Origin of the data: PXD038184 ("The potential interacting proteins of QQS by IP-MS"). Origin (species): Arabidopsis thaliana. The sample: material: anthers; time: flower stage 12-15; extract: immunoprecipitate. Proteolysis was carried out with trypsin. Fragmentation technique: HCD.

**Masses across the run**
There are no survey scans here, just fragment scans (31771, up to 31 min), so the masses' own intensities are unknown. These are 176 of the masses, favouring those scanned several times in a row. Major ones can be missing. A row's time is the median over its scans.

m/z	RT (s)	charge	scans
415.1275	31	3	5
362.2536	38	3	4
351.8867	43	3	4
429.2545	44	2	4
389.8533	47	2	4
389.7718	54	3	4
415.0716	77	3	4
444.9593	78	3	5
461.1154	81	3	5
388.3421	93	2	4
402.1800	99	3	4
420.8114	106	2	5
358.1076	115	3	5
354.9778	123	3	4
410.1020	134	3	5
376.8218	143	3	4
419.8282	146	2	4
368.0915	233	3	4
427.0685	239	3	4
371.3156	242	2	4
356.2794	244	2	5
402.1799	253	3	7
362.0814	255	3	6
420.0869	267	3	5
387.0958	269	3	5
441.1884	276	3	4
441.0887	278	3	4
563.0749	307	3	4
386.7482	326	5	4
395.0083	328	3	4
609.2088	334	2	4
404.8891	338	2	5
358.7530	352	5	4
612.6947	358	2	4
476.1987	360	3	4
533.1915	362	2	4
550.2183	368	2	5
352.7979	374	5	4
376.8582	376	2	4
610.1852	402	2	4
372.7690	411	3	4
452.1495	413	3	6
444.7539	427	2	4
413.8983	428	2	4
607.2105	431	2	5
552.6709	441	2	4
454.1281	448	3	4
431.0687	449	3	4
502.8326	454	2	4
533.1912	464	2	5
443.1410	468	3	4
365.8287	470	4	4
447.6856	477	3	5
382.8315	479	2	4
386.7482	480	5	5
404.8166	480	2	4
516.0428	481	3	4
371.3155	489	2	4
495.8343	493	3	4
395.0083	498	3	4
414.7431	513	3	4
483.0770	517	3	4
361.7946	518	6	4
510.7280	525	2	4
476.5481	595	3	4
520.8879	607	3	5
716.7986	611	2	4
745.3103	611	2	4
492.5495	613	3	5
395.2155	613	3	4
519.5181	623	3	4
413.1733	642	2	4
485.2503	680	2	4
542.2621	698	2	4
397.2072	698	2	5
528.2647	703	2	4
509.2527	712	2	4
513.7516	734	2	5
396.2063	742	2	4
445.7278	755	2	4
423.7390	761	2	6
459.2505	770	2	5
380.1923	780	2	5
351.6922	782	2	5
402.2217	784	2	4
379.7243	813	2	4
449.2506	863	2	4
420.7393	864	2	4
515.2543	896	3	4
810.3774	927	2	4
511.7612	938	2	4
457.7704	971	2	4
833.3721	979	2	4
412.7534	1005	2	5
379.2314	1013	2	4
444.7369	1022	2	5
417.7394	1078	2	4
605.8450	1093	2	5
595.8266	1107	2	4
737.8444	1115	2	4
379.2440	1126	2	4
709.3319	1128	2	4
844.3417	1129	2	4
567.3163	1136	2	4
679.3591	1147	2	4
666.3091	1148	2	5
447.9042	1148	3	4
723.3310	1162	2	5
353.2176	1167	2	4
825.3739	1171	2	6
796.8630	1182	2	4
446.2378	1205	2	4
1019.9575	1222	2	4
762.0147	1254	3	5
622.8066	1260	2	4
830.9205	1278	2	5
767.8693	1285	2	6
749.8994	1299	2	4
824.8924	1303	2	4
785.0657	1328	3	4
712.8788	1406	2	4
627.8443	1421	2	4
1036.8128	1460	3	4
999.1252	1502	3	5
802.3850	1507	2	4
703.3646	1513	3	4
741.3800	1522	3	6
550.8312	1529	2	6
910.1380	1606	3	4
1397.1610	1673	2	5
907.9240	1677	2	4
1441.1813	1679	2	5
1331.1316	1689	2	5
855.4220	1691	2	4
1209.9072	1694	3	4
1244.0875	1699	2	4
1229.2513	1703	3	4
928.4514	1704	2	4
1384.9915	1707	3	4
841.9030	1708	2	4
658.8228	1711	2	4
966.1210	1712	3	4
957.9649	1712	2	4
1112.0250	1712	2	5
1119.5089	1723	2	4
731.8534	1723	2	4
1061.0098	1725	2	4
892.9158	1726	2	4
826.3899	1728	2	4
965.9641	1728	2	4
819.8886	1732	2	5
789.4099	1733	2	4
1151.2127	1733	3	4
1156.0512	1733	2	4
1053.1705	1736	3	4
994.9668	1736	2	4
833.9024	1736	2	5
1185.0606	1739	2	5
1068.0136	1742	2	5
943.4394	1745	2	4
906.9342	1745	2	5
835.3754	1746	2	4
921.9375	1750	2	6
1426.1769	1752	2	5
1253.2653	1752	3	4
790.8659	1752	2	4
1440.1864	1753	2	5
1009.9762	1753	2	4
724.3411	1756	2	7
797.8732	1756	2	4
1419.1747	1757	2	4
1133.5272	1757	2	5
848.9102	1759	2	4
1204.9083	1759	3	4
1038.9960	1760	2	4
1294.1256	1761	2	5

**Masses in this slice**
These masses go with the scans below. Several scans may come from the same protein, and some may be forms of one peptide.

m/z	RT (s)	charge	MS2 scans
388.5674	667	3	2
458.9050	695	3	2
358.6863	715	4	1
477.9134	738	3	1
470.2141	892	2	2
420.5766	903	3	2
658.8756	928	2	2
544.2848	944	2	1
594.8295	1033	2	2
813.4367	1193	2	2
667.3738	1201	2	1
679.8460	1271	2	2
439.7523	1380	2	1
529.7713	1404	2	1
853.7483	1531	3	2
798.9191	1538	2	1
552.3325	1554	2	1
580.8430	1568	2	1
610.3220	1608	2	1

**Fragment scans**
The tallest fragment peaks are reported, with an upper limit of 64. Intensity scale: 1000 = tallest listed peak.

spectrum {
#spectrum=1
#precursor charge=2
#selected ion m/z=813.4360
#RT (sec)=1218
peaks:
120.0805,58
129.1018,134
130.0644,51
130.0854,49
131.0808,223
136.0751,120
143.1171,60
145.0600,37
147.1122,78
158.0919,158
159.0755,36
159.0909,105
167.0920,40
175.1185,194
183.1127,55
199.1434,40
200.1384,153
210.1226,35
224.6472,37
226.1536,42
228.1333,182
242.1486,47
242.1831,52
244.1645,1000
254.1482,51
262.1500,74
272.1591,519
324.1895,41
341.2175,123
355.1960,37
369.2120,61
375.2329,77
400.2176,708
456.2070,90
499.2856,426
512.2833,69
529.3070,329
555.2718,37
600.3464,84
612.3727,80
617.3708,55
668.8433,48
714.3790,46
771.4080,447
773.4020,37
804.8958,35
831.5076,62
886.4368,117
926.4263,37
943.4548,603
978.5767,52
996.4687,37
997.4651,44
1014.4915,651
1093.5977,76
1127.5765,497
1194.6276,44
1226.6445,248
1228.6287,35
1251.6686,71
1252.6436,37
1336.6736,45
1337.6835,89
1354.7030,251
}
Assignments:
y(1) +R: 175.1185
y(3) +SI: 375.2329
y(5) +PG: 529.3070
y(6) +A: 600.3464
y(8) +GN: 771.4080
y(9) +D: 886.4368
y(10) +G: 943.4548
y(11) +A: 1014.4915
y(12) +L: 1127.5765
y(13) +V: 1226.6445
y(14) +Q: 1354.7030
b(1) +[+57.0215]-T: 159.0755
b(2) +I: 272.1591
b(3) +Q: 400.2176
b(4) +V: 499.2856
b(5) +L: 612.3727
y(1)-NH3: 158.0919
y(5)-NH3: 512.2833
y(10)-NH3: 926.4263
y(11)-NH3: 997.4651
y(14)-NH3: 1337.6835
y(14)-H2O^2: 668.8433
b(2)-H2O: 254.1482
a(1): 131.0808
a(2): 244.1645
internal GS: 145.0600
internal QV-CO: 200.1384
internal QV: 228.1333
internal IQ: 242.1486
internal IQV: 341.2175
internal PGSI: 355.1960
Assignment: [+57.0215]-TIQVLAGDGNAPGSIR (prob. 0.85)

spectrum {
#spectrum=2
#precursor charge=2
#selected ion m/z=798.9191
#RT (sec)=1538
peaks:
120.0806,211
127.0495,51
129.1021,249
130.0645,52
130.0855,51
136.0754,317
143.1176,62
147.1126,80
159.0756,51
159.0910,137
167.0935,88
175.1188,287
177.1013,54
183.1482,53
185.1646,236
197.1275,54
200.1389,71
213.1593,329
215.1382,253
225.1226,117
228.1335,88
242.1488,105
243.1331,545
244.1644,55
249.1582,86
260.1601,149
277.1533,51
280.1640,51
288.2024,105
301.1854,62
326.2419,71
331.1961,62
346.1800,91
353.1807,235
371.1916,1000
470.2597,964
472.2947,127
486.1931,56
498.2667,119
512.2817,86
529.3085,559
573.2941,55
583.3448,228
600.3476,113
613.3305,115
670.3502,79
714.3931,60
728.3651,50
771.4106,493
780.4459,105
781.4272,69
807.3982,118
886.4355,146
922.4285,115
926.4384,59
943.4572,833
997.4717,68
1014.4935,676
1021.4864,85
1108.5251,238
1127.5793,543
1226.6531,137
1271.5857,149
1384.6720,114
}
Relative to scan 1, this peptide measures about 29.03 Da lighter. The peaks in common include scan 1's y(5), y(6), y(8), y(9), y(10), y(11), y(12) and y(13). Shifted by that mass: scan 1's b(2) to 243.1331, b(3) to 371.1916, b(4) to 470.2597, b(5) to 583.3448.
Assignments:
y(1) +R: 175.1188
y(2) +I: 288.2024
y(5) +PGS: 529.3085
y(6) +A: 600.3476
y(7) +N: 714.3931
y(8) +G: 771.4106
y(9) +D: 886.4355
y(10) +G: 943.4572
y(11) +A: 1014.4935
y(12) +L: 1127.5793
y(13) +V: 1226.6531
b(2) +[+27.9949]-TI: 243.1331
b(3) +Q: 371.1916
b(4) +V: 470.2597
b(5) +L: 583.3448
y(5)-NH3: 512.2817
y(10)-NH3: 926.4384
y(11)-NH3: 997.4717
b(2)-H2O: 225.1226
b(3)-H2O: 353.1807
a(2): 215.1382
internal VL-CO: 185.1646
internal QV-CO: 200.1389
internal VL: 213.1593
internal QV: 228.1335
internal IQ: 242.1488
Assignment: [+27.9949]-TIQVLAGDGNAPGSIR (prob. 0.85)

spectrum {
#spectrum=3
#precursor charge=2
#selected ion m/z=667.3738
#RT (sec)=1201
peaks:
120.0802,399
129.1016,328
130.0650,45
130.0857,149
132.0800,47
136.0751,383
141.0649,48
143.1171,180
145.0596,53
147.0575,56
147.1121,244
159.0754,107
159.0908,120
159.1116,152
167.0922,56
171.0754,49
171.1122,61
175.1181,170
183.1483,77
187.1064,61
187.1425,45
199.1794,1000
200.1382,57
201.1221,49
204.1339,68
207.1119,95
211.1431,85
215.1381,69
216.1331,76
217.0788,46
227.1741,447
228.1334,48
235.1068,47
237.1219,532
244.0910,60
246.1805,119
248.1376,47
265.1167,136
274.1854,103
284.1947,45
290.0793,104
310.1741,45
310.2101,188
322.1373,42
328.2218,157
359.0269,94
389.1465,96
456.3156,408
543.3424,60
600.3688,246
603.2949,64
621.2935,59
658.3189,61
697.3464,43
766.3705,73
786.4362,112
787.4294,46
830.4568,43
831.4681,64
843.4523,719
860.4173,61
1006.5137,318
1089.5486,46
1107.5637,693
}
Assignments:
y(1) +K: 147.1121
y(2) +V: 246.1805
y(4) +PL: 456.3156
y(5) +S: 543.3424
y(6) +G: 600.3688
y(7) +E[+57.0215]: 786.4362
y(8) +G: 843.4523
y(9) +Y: 1006.5137
y(10) +T: 1107.5637
b(2) +LI: 227.1741
b(3) +T: 328.2218
y(1)-H2O: 129.1016
y(1)-NH3: 130.0857
y(10)-H2O: 1089.5486
b(3)-H2O: 310.2101
b(8)-H2O: 860.4173
a(2): 199.1794
internal GS: 145.0596
internal PL-CO: 183.1483
internal IT-CO: 187.1425
internal PL: 211.1431
internal IT: 215.1381
internal TY-CO: 237.1219
internal GE[+57.0215]: 244.0910
internal TY: 265.1167
internal TYG: 322.1373
imm. Y: 136.0751
Assignment: LITYGE[+57.0215]GSPLVK (prob. 0.90)

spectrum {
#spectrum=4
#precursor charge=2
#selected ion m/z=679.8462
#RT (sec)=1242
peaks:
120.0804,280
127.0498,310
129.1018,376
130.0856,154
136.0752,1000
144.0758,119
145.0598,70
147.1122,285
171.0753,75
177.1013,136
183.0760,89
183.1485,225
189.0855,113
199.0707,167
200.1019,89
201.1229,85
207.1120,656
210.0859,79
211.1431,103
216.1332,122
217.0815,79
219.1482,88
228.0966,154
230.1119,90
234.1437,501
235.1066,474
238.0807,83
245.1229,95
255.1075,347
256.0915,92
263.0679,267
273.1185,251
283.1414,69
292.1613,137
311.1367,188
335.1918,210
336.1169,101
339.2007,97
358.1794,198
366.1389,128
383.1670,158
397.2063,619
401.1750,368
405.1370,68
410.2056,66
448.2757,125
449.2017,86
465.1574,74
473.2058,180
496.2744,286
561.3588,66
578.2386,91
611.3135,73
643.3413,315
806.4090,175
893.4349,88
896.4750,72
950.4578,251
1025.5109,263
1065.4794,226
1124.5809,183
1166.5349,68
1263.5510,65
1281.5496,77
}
Assignments:
y(1) +K: 147.1122
y(2) +S: 234.1437
y(3) +T: 335.1918
y(4) +I: 448.2757
y(5) +L: 561.3588
y(7) +D[+57.0215]Y: 896.4750
y(8) +E: 1025.5109
y(9) +V: 1124.5809
b(2) +AY: 235.1066
y(1)-H2O: 129.1018
y(1)-NH3: 130.0856
y(2)-H2O: 216.1332
a(2): 207.1120
internal D[+57.0215]YL: 449.2017
internal ED[+57.0215]Y: 465.1574
imm. Y: 136.0752
Assignment: AYVED[+57.0215]YLITSK (prob. 0.65)

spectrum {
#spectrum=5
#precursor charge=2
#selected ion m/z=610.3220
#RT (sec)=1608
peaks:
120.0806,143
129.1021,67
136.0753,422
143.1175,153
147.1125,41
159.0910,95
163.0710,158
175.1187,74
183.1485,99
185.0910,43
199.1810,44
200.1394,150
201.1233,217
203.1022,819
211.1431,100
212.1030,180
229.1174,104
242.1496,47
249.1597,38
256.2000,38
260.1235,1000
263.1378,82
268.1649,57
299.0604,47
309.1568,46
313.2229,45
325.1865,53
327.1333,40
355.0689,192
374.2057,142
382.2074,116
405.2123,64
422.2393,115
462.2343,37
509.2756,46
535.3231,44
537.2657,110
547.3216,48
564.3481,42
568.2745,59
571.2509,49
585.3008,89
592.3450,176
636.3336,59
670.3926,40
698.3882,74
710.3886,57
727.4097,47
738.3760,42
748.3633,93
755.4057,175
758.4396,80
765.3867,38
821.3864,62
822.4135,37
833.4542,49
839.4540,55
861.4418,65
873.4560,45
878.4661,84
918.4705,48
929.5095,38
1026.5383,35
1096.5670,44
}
Assignments: no ion series assigned
Assignment: no confident match

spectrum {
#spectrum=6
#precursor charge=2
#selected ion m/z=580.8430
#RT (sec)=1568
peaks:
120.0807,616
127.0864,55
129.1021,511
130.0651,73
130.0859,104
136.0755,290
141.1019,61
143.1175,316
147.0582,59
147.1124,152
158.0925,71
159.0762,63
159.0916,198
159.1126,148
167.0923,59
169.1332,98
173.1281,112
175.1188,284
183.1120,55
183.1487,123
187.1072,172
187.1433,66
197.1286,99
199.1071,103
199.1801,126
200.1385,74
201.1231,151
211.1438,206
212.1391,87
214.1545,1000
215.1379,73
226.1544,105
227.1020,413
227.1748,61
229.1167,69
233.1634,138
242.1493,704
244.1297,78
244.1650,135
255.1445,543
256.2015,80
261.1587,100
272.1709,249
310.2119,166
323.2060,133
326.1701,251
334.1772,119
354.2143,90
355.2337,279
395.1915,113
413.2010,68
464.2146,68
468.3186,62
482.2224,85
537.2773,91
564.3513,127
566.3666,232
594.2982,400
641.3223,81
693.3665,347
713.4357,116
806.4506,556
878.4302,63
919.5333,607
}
Assignments:
y(1) +R: 175.1188
y(5): 537.2773
y(6) +G: 594.2982
y(7) +V: 693.3665
y(8) +L: 806.4506
y(9) +I: 919.5333
b(2) +[+57.0215]-AL: 242.1493
b(3) +I: 355.2337
b(4) +L: 468.3186
y(1)-NH3: 158.0925
a(2): 214.1545
internal GT: 159.0762
internal LI-CO: 199.1801
internal LI: 227.1748
imm. F: 120.0807
Assignment: [+57.0215]-ALILVGGFGTR (prob. 0.65)

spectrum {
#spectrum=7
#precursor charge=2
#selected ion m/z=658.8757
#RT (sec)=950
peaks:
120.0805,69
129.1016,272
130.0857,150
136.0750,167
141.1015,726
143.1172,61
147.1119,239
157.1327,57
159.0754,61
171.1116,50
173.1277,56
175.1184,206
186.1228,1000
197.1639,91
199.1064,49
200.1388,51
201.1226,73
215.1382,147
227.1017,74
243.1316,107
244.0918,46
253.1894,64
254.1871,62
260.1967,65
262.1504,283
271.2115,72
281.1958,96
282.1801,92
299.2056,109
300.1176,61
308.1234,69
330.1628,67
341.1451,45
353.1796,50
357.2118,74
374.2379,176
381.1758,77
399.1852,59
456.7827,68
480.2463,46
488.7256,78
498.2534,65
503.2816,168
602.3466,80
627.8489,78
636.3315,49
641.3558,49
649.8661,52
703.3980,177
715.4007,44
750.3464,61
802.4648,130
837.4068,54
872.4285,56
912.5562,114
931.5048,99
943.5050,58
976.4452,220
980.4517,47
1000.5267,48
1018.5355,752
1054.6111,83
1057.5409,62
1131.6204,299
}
Assignments:
y(1) +K: 147.1119
y(2) +L: 260.1967
y(3) +N: 374.2379
y(4) +E: 503.2816
y(5) +V: 602.3466
y(6) +T: 703.3980
y(7) +V: 802.4648
y(8) +E: 931.5048
y(9) +S: 1018.5355
y(10) +L: 1131.6204
b(1) +[+57.0215]-K: 186.1228
b(2) +L: 299.2056
b(6): 715.4007
b(8) +VE: 943.5050
b(9) +N: 1057.5409
y(1)-H2O: 129.1016
y(1)-NH3: 130.0857
y(3)-NH3: 357.2118
y(9)-H2O: 1000.5267
b(2)-H2O: 281.1958
b(2)-NH3: 282.1801
b(4)-NH3: 498.2534
a(2): 271.2115
prec-H2O^2: 649.8661
internal LS-CO: 173.1277
internal LS: 201.1226
internal EN: 244.0918
internal LSE: 330.1628
Assignment: [+57.0215]-KLSEVTVENLK (prob. 0.90)

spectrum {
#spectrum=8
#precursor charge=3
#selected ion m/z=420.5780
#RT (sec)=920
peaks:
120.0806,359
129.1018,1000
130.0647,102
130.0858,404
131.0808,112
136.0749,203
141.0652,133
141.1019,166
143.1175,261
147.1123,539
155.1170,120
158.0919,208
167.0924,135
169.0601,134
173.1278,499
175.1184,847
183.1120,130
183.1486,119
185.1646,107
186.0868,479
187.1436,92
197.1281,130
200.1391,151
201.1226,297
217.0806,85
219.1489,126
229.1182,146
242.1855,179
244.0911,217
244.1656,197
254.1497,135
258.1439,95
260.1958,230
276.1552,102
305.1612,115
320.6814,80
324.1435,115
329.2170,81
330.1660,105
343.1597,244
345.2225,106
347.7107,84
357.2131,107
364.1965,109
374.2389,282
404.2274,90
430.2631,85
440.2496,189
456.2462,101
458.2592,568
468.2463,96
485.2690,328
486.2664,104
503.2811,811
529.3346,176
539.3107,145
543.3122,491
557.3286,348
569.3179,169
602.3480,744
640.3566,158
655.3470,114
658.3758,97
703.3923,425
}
Compared with scan 7, the neutral mass is about 57.02 Da lighter. Shared peaks include that scan's y(1), y(2), y(3), y(4), y(5) and y(6). Shifted by that mass: that scan's b(2) to 242.1855, b(6) to 658.3758.
Assignments:
y(1) +K: 147.1123
y(2) +L: 260.1958
y(3) +N: 374.2389
y(4) +E: 503.2811
y(5) +V: 602.3480
y(6) +T: 703.3923
b(2) +KL: 242.1855
b(3) +S: 329.2170
b(4) +E: 458.2592
b(5) +V: 557.3286
b(6) +T: 658.3758
y(1)-H2O: 129.1018
y(1)-NH3: 130.0858
y(3)-NH3: 357.2131
y(4)-H2O: 485.2690
b(4)-H2O: 440.2496
a(4): 430.2631
a(5): 529.3346
internal LSE: 330.1660
internal VEN: 343.1597
internal VENL: 456.2462
Assignment: KLSEVTVENLK (prob. 0.99)

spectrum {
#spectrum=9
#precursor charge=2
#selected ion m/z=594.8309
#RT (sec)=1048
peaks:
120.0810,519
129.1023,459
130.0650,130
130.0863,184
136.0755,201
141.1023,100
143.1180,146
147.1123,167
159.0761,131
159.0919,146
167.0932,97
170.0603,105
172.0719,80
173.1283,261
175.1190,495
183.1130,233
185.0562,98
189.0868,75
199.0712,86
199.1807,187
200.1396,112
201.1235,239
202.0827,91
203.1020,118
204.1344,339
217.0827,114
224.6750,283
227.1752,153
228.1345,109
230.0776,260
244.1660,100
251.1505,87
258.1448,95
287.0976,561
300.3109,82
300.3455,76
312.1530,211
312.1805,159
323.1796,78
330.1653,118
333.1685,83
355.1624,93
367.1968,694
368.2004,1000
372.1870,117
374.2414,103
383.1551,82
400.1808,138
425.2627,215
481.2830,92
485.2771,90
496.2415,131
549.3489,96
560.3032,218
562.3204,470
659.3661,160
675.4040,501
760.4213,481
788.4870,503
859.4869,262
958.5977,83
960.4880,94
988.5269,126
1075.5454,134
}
Assignments:
y(1) +K: 147.1123
y(3) +NL: 374.2414
y(4) +E[+57.0215]: 560.3032
y(5) +V: 659.3661
y(6) +T: 760.4213
y(7) +V: 859.4869
y(8) +E: 988.5269
y(9) +S: 1075.5454
b(2) +LS: 201.1235
b(3) +E: 330.1653
y(1)-H2O: 129.1023
y(1)-NH3: 130.0863
b(2)-H2O: 183.1130
b(3)-H2O: 312.1530
a(2): 173.1283
internal VE[+57.0215]N: 400.1808
Assignment: LSEVTVE[+57.0215]NLK (prob. 0.90)

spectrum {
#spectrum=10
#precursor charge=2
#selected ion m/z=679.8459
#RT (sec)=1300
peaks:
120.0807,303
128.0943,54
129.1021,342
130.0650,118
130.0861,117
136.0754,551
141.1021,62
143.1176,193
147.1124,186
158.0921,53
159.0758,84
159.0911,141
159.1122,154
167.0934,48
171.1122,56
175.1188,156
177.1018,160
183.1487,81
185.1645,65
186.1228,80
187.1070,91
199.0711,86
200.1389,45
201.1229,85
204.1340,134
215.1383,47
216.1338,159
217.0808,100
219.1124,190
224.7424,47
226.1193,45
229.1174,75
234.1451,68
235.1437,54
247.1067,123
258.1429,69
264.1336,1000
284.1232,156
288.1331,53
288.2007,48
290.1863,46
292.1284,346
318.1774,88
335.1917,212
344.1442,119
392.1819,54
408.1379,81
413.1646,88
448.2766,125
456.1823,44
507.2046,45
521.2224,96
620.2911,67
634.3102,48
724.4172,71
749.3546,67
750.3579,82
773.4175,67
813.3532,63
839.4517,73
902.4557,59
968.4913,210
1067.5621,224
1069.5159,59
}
Assignments:
y(1) +K: 147.1124
y(2) +S: 234.1451
y(3) +T: 335.1917
y(4) +I: 448.2766
y(6) +YL: 724.4172
y(7) +D: 839.4517
y(8) +E: 968.4913
y(9) +V: 1067.5621
b(2) +[+57.0215]-AY: 292.1284
y(1)-H2O: 129.1021
y(1)-NH3: 130.0861
y(2)-H2O: 216.1338
a(2): 264.1336
internal VE-CO: 201.1229
internal IT: 215.1383
internal VE: 229.1174
internal VED: 344.1442
internal YVE: 392.1819
internal EDY: 408.1379
internal YVED: 507.2046
internal EDYL: 521.2224
imm. Y: 136.0754
Assignment: [+57.0215]-AYVEDYLITSK (prob. 0.65)

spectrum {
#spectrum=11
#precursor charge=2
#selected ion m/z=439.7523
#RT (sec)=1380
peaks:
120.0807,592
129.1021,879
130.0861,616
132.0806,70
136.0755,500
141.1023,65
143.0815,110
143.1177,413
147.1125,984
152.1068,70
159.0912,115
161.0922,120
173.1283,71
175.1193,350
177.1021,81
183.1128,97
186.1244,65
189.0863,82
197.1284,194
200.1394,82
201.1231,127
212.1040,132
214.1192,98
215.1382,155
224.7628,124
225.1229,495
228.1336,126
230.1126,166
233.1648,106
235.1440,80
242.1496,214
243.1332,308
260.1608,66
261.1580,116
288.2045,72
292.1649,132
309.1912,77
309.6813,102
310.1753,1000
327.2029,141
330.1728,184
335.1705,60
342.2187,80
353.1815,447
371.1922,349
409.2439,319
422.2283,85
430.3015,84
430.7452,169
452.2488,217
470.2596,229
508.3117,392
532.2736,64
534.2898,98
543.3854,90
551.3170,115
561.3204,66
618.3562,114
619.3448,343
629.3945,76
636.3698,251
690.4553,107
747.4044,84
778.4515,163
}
Assignments:
y(1) +K: 147.1125
y(2) +Y: 310.1753
y(3) +V: 409.2439
y(4) +V: 508.3117
y(5) +Q: 636.3698
b(2) +[+27.9949]-LT: 243.1332
b(3) +Q: 371.1922
b(4) +V: 470.2596
y(1)-H2O: 129.1021
y(1)-NH3: 130.0861
y(2)-H2O: 292.1649
y(5)-NH3: 619.3448
b(2)-H2O: 225.1229
b(3)-H2O: 353.1815
b(4)-H2O: 452.2488
b(5)-H2O: 551.3170
a(2): 215.1382
prec-H2O^2: 430.7452
internal QV-CO: 200.1394
internal TQ-H2O: 212.1040
internal QV: 228.1336
internal TQ: 230.1126
internal QVV: 327.2029
imm. Y: 136.0755
Assignment: [+27.9949]-LTQVVYK (prob. 0.80); or LT[+27.9949]QVVYK (prob. 0.10)
Localization is not certain.

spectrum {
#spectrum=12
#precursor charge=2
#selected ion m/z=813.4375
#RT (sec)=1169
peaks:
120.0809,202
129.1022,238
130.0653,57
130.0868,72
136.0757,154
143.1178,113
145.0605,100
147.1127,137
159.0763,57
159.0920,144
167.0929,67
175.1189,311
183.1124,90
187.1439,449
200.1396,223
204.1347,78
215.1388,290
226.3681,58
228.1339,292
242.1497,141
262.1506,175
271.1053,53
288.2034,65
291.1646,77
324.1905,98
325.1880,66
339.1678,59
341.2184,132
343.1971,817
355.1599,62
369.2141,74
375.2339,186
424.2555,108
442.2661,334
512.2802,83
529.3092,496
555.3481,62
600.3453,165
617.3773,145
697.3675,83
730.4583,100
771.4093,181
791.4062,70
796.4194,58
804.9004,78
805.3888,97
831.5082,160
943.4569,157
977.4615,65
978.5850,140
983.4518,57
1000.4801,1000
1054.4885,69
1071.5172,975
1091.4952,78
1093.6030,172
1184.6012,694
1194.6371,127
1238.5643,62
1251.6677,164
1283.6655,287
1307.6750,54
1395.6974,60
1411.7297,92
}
The same precursor as scan 1. A modification may sit on another residue here, which would move the fragments between the two sites. Recurring here: scan 1's y(1), y(3), y(5), y(6) and y(8).
Assignments:
y(1) +R: 175.1189
y(2) +I: 288.2034
y(3) +S: 375.2339
y(5) +PG: 529.3092
y(6) +A: 600.3453
y(8) +GN: 771.4093
y(9) +D[+57.0215]: 943.4569
y(10) +G: 1000.4801
y(11) +A: 1071.5172
y(12) +L: 1184.6012
y(13) +V: 1283.6655
y(14) +Q: 1411.7297
b(2) +TI: 215.1388
b(3) +Q: 343.1971
b(4) +V: 442.2661
b(5) +L: 555.3481
y(5)-NH3: 512.2802
y(7)-NH3: 697.3675
y(10)-NH3: 983.4518
y(11)-NH3: 1054.4885
b(3)-H2O: 325.1880
b(4)-H2O: 424.2555
a(2): 187.1439
internal GS: 145.0605
internal QV-CO: 200.1396
internal QV: 228.1339
internal IQ: 242.1497
internal IQV: 341.2184
Assignment: TIQVLAGD[+57.0215]GNAPGSIR (prob. 0.75)

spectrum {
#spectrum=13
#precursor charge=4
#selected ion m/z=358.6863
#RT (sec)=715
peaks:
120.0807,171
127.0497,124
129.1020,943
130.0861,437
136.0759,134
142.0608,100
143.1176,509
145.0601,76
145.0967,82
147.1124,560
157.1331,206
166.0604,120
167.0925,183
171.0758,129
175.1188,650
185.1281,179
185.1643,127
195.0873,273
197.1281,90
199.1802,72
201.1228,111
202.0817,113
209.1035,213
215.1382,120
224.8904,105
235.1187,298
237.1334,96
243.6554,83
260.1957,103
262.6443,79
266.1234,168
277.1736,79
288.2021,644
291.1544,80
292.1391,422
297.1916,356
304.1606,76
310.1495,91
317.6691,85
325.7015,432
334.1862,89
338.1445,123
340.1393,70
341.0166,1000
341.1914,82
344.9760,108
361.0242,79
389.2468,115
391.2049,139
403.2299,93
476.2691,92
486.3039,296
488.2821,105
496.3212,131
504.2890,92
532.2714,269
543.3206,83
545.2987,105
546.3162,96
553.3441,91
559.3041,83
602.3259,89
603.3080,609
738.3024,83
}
Assignments: no ion series assigned
Assignment: not identified

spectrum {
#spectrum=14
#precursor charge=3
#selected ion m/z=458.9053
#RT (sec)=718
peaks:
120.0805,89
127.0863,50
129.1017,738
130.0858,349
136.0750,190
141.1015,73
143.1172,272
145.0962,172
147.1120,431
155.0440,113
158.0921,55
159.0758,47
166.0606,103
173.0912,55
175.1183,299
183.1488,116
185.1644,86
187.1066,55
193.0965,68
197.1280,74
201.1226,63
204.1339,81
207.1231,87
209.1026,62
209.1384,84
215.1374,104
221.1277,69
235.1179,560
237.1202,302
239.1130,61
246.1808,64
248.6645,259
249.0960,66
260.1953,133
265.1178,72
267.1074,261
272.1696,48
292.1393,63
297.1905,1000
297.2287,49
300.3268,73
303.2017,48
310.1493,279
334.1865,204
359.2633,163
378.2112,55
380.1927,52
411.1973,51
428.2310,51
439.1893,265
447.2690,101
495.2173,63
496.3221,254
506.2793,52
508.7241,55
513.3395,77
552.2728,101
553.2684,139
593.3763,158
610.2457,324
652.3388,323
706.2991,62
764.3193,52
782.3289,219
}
Assignments:
y(1) +K: 147.1120
y(2) +I: 260.1953
y(3) +V: 359.2633
y(4) +H: 496.3221
y(4)^2: 248.6645
y(5) +P: 593.3763
y(5)^2: 297.1905
b(2) +TA: 173.0912
b(3) +H: 310.1493
b(4) +E: 439.1893
b(5) +I: 552.2728
b(7) +DD: 782.3289
b(9)^2 +PH: 508.7241
y(1)-H2O: 129.1017
y(1)-NH3: 130.0858
b(3)-H2O: 292.1393
b(7)-H2O: 764.3193
a(2): 145.0962
a(4): 411.1973
internal PHV: 334.1865
internal HEI: 380.1927
internal PHVI: 447.2690
internal HEID: 495.2173
Assignment: TAHEIDDPHVIK (prob. 0.99)

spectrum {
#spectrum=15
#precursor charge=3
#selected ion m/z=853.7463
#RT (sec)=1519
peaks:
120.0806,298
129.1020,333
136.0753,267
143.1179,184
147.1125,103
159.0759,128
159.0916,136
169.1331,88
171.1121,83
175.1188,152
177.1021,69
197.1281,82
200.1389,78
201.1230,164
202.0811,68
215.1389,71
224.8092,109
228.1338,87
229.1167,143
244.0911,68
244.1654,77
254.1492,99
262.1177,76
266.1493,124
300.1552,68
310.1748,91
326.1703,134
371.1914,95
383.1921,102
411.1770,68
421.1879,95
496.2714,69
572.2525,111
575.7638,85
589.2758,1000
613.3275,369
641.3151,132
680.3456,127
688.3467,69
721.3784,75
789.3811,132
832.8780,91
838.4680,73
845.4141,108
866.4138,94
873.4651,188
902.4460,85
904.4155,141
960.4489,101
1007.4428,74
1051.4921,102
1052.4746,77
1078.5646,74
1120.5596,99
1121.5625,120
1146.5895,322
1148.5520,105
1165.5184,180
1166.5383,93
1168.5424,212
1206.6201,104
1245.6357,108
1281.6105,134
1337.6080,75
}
Assignments:
y(1) +K: 147.1125
y(3) +NC[+57.0215]: 421.1879
y(5) +PA: 589.2758
y(6) +V: 688.3467
y(7) +T: 789.3811
y(8) +D: 904.4155
y(9) +F: 1051.4921
y(10) +N: 1165.5184
b(3) +SWH: 411.1770
b(6) +LGV: 680.3456
b(7) +E[+57.0215]: 866.4138
b(10) +TSN: 1168.5424
b(11) +I: 1281.6105
b(11)^2: 641.3151
y(1)-H2O: 129.1020
y(5)-NH3: 572.2525
b(10)-H2O^2: 575.7638
imm. F: 120.0806
imm. W: 159.0916
Assignment: SWHLGVE[+57.0215]TSNIINFDTVPANC[+57.0215]K (prob. 0.90)

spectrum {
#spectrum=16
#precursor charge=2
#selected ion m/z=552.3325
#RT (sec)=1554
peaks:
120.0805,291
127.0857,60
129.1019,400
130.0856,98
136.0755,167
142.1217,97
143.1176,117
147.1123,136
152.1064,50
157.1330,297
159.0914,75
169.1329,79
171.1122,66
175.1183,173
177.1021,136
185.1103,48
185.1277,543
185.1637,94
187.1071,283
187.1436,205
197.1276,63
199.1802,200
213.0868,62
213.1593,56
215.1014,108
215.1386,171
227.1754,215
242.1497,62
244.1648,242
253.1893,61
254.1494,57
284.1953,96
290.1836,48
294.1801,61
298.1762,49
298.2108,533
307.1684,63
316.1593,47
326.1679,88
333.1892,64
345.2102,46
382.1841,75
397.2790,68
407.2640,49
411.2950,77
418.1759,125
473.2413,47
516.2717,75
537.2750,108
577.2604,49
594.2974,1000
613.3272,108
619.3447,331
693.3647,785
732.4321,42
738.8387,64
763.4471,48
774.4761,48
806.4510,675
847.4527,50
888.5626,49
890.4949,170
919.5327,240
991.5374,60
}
Assignments:
y(1) +R: 175.1183
y(3) +GT: 333.1892
y(5) +GF: 537.2750
y(6) +G: 594.2974
y(7) +V: 693.3647
y(8) +L: 806.4510
y(9) +I: 919.5327
b(2) +AL: 185.1277
b(3) +I: 298.2108
b(4) +L: 411.2950
y(3)-NH3: 316.1593
a(2): 157.1330
internal LV-CO: 185.1637
internal LI-CO: 199.1802
internal LV: 213.1593
internal LI: 227.1754
imm. F: 120.0805
Assignment: ALILVGGFGTR (prob. 0.99)

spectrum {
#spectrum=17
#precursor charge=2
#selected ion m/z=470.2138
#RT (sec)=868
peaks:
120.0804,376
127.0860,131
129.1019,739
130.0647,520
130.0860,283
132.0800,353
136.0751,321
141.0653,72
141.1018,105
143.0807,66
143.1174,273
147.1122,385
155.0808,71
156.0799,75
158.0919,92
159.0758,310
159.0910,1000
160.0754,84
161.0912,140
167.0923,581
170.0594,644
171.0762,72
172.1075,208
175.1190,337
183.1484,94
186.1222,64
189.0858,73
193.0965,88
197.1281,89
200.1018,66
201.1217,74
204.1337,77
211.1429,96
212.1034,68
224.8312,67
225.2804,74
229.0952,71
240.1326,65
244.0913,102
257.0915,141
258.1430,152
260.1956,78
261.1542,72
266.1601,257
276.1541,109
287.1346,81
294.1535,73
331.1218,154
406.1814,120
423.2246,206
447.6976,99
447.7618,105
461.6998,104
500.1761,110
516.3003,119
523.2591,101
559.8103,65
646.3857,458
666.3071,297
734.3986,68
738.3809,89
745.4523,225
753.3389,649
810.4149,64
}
Assignments:
y(1) +K: 147.1122
y(2) +E: 276.1541
y(3) +F: 423.2246
y(5) +GE[+57.0215]: 666.3071
y(6) +S: 753.3389
y(1)-H2O: 129.1019
y(1)-NH3: 130.0860
y(2)-H2O: 258.1430
prec-NH3^2: 461.6998
internal SGE[+57.0215]: 331.1218
imm. F: 120.0804
imm. W: 159.0910
Assignment: WSGE[+57.0215]FEK (prob. 0.75)

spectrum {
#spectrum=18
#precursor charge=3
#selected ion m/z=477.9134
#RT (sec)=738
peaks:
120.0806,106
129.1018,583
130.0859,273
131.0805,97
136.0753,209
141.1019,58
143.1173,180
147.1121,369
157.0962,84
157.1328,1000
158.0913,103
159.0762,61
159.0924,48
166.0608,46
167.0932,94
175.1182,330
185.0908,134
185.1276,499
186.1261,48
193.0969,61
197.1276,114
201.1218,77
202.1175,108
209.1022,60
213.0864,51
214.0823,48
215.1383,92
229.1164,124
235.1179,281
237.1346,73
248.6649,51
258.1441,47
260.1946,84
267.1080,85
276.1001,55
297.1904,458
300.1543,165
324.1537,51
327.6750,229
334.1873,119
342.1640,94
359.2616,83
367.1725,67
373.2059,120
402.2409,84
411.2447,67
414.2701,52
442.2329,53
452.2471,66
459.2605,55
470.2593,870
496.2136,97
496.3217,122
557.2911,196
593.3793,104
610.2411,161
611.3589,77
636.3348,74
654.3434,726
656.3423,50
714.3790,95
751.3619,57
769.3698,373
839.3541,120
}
Against scan 14, this peptide measures about 57.02 Da heavier. Recurring here: that scan's y(1), y(2), y(3), y(4), y(4)^2, y(5) and y(5)^2. Shifted by that mass: scan 14's b(3) to 367.1725, b(4) to 496.2136, b(7) to 839.3541.
Assignments:
y(1) +K: 147.1121
y(2) +I: 260.1946
y(3) +V: 359.2616
y(4) +H: 496.3217
y(4)^2: 248.6649
y(5) +P: 593.3793
y(5)^2: 297.1904
b(1) +[+57.0215]-T: 159.0762
b(3) +AH: 367.1725
b(4) +E: 496.2136
b(7) +IDD: 839.3541
y(1)-H2O: 129.1018
y(1)-NH3: 130.0859
a(1): 131.0805
a(2): 202.1175
Assignment: [+57.0215]-TAHEIDDPHVIK (prob. 0.70); or TAH[+57.0215]EIDDPHVIK (prob. 0.15)
Localization is not certain.

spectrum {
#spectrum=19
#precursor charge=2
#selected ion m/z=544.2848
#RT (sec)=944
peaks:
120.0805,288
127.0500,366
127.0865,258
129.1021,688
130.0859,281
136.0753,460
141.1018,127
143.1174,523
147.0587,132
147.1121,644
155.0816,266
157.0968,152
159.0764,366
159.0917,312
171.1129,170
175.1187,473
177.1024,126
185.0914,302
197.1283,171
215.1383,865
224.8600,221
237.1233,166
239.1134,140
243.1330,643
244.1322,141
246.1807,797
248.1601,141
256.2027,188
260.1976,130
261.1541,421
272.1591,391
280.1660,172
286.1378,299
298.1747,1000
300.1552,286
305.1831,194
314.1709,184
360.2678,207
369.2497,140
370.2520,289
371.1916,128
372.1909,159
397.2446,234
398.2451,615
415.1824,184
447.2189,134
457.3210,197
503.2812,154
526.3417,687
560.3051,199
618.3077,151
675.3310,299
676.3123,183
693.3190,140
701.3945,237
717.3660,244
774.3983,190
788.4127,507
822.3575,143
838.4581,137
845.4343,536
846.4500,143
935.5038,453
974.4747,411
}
Assignments:
y(1) +K: 147.1121
y(2) +N: 261.1541
y(3) +E[+57.0215]: 447.2189
y(4) +L: 560.3051
y(5) +D: 675.3310
y(6) +V: 774.3983
y(7) +A: 845.4343
y(8) +E: 974.4747
b(2) +IE: 243.1330
b(3) +A: 314.1709
y(1)-H2O: 129.1021
y(1)-NH3: 130.0859
y(2)-NH3: 244.1322
a(2): 215.1383
internal AVD: 286.1378
internal EAV: 300.1552
internal DLE[+57.0215]: 415.1824
Assignment: IEAVDLE[+57.0215]NK (prob. 0.55); or IEAVD[+57.0215]LENK (prob. 0.15)
Localization is not certain.

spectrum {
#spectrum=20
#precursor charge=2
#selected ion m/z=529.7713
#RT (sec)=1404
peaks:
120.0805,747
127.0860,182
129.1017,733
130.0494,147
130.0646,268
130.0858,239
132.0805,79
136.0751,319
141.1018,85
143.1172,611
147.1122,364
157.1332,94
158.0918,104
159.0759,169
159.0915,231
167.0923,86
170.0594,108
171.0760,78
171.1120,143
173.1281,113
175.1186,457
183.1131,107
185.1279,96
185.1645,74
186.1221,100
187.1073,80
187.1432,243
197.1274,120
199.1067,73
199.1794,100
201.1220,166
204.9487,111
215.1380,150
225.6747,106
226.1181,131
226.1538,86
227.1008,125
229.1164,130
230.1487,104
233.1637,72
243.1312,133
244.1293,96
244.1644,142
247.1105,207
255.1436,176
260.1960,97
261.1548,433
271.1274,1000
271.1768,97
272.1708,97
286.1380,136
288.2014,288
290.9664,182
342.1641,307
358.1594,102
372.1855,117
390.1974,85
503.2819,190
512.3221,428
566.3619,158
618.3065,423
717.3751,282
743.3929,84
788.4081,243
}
Assignments:
y(1) +K: 147.1122
y(2) +N: 261.1548
y(3) +E: 390.1974
y(4) +L: 503.2819
y(5) +D: 618.3065
y(6) +V: 717.3751
y(7) +A: 788.4081
b(2) +[+27.9949]-IE: 271.1274
b(3) +A: 342.1641
y(1)-H2O: 129.1017
y(1)-NH3: 130.0858
y(2)-NH3: 244.1293
y(3)-H2O: 372.1855
a(2): 243.1312
internal AVD: 286.1380
internal DLE: 358.1594
Assignment: [+27.9949]-IEAVDLENK (prob. 0.90)

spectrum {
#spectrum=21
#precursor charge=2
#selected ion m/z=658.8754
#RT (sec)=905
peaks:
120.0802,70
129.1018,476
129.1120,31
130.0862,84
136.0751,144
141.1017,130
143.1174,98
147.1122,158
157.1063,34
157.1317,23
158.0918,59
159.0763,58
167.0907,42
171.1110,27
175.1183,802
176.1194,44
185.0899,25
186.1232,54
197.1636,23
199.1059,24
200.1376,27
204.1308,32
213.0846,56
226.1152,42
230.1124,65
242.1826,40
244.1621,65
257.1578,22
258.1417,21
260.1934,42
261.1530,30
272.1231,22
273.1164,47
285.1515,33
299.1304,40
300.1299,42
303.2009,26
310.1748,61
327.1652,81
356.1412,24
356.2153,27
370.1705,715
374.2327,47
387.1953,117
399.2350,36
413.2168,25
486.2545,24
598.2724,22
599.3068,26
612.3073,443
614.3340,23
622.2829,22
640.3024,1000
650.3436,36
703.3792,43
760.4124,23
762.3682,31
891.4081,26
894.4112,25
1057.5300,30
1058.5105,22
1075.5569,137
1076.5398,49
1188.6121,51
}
Assignments:
y(1) +K: 147.1122
y(2) +L: 260.1934
y(3) +N: 374.2327
y(6) +TVE: 703.3792
y(9) +SE[+57.0215]V: 1075.5569
y(10) +L: 1188.6121
b(2) +KL: 242.1826
b(5) +SE[+57.0215]V: 614.3340
b(9): 1057.5300
y(1)-H2O: 129.1018
y(1)-NH3: 130.0862
y(4)-NH3: 486.2545
y(9)-NH3: 1058.5105
prec-NH3^2: 650.3436
Assignment: KLSE[+57.0215]VTVENLK (prob. 0.35)

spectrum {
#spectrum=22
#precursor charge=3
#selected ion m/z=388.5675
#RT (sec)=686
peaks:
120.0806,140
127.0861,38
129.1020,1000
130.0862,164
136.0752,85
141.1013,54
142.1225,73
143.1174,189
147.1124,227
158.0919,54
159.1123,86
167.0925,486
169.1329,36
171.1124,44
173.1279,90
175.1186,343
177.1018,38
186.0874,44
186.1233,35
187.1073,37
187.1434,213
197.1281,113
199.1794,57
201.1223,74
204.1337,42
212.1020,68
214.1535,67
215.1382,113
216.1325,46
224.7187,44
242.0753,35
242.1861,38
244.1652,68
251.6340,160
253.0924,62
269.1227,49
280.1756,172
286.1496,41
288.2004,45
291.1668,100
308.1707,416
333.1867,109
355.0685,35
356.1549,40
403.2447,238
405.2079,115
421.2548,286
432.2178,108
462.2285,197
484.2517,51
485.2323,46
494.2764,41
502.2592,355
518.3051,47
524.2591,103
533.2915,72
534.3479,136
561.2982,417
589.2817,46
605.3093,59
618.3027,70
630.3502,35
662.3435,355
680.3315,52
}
Assignments:
y(1) +K: 147.1124
y(3) +GS: 291.1668
y(4) +N: 405.2079
y(5) +P: 502.2592
y(5)^2: 251.6340
y(6) +K: 630.3502
b(2) +H[+57.0215]L: 308.1707
b(3) +I: 421.2548
y(1)-H2O: 129.1020
y(1)-NH3: 130.0862
y(2)-H2O: 216.1325
y(5)-H2O: 484.2517
y(5)-NH3: 485.2323
b(3)-H2O: 403.2447
a(1): 167.0925
a(2): 280.1756
internal PNG: 269.1227
internal PNGS: 356.1549
Assignment: H[+57.0215]LILKPNGSK (prob. 0.55); or [+57.0215]-HLILKPNGSK (prob. 0.15)
Localization is not certain.

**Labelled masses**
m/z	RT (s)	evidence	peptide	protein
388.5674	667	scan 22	H[+57.0215]LILKPNGSK (uncertain)	VSP1, if the peptide is right
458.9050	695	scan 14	TAHEIDDPHVIK	MLP423
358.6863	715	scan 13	unknown	-
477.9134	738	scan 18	[+57.0215]-TAHEIDDPHVIK (site uncertain)	MLP423
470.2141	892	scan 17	WSGE[+57.0215]FEK (uncertain)	MLP423, if the peptide is right
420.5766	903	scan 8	KLSEVTVENLK	VSP1
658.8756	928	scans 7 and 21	[+57.0215]-KLSEVTVENLK	VSP1
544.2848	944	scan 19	IEAVDLE[+57.0215]NK (uncertain)	MLP423, if the peptide is right
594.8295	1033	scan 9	LSEVTVE[+57.0215]NLK	VSP1
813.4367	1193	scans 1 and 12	[+57.0215]-TIQVLAGDGNAPGSIR	MLP423
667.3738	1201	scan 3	LITYGE[+57.0215]GSPLVK	MLP423
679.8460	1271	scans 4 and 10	[+57.0215]-AYVEDYLITSK (uncertain)	VSP1, if the peptide is right
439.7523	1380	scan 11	[+27.9949]-LTQVVYK (site uncertain)	VSP1
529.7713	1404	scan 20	[+27.9949]-IEAVDLENK	MLP423
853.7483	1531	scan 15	SWHLGVE[+57.0215]TSNIINFDTVPANC[+57.0215]K	VSP1
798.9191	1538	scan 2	[+27.9949]-TIQVLAGDGNAPGSIR	MLP423
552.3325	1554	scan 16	ALILVGGFGTR	CYT1 (or a close relative)
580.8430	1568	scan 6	[+57.0215]-ALILVGGFGTR (uncertain)	CYT1 (or a close relative), if the peptide is right
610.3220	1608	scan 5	unknown	-

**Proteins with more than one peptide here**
- Scans 1, 2, 3, 14, 18 and 20: 4 peptides of MLP-like protein 423 (MLP423, Q93VR4). These scans cover residues 41-68, 74-82 and 124-135 of its 155 residues. Scans 12, 17 and 19 may belong here too.
- Scans 7, 8, 9, 11 and 15: 4 peptides of Vegetative storage protein 1 (VSP1, O49195). These scans cover residues 59-80, 190-200 and 219-225 of its 270 residues. Scans 4, 10, 21 and 22 may belong here too.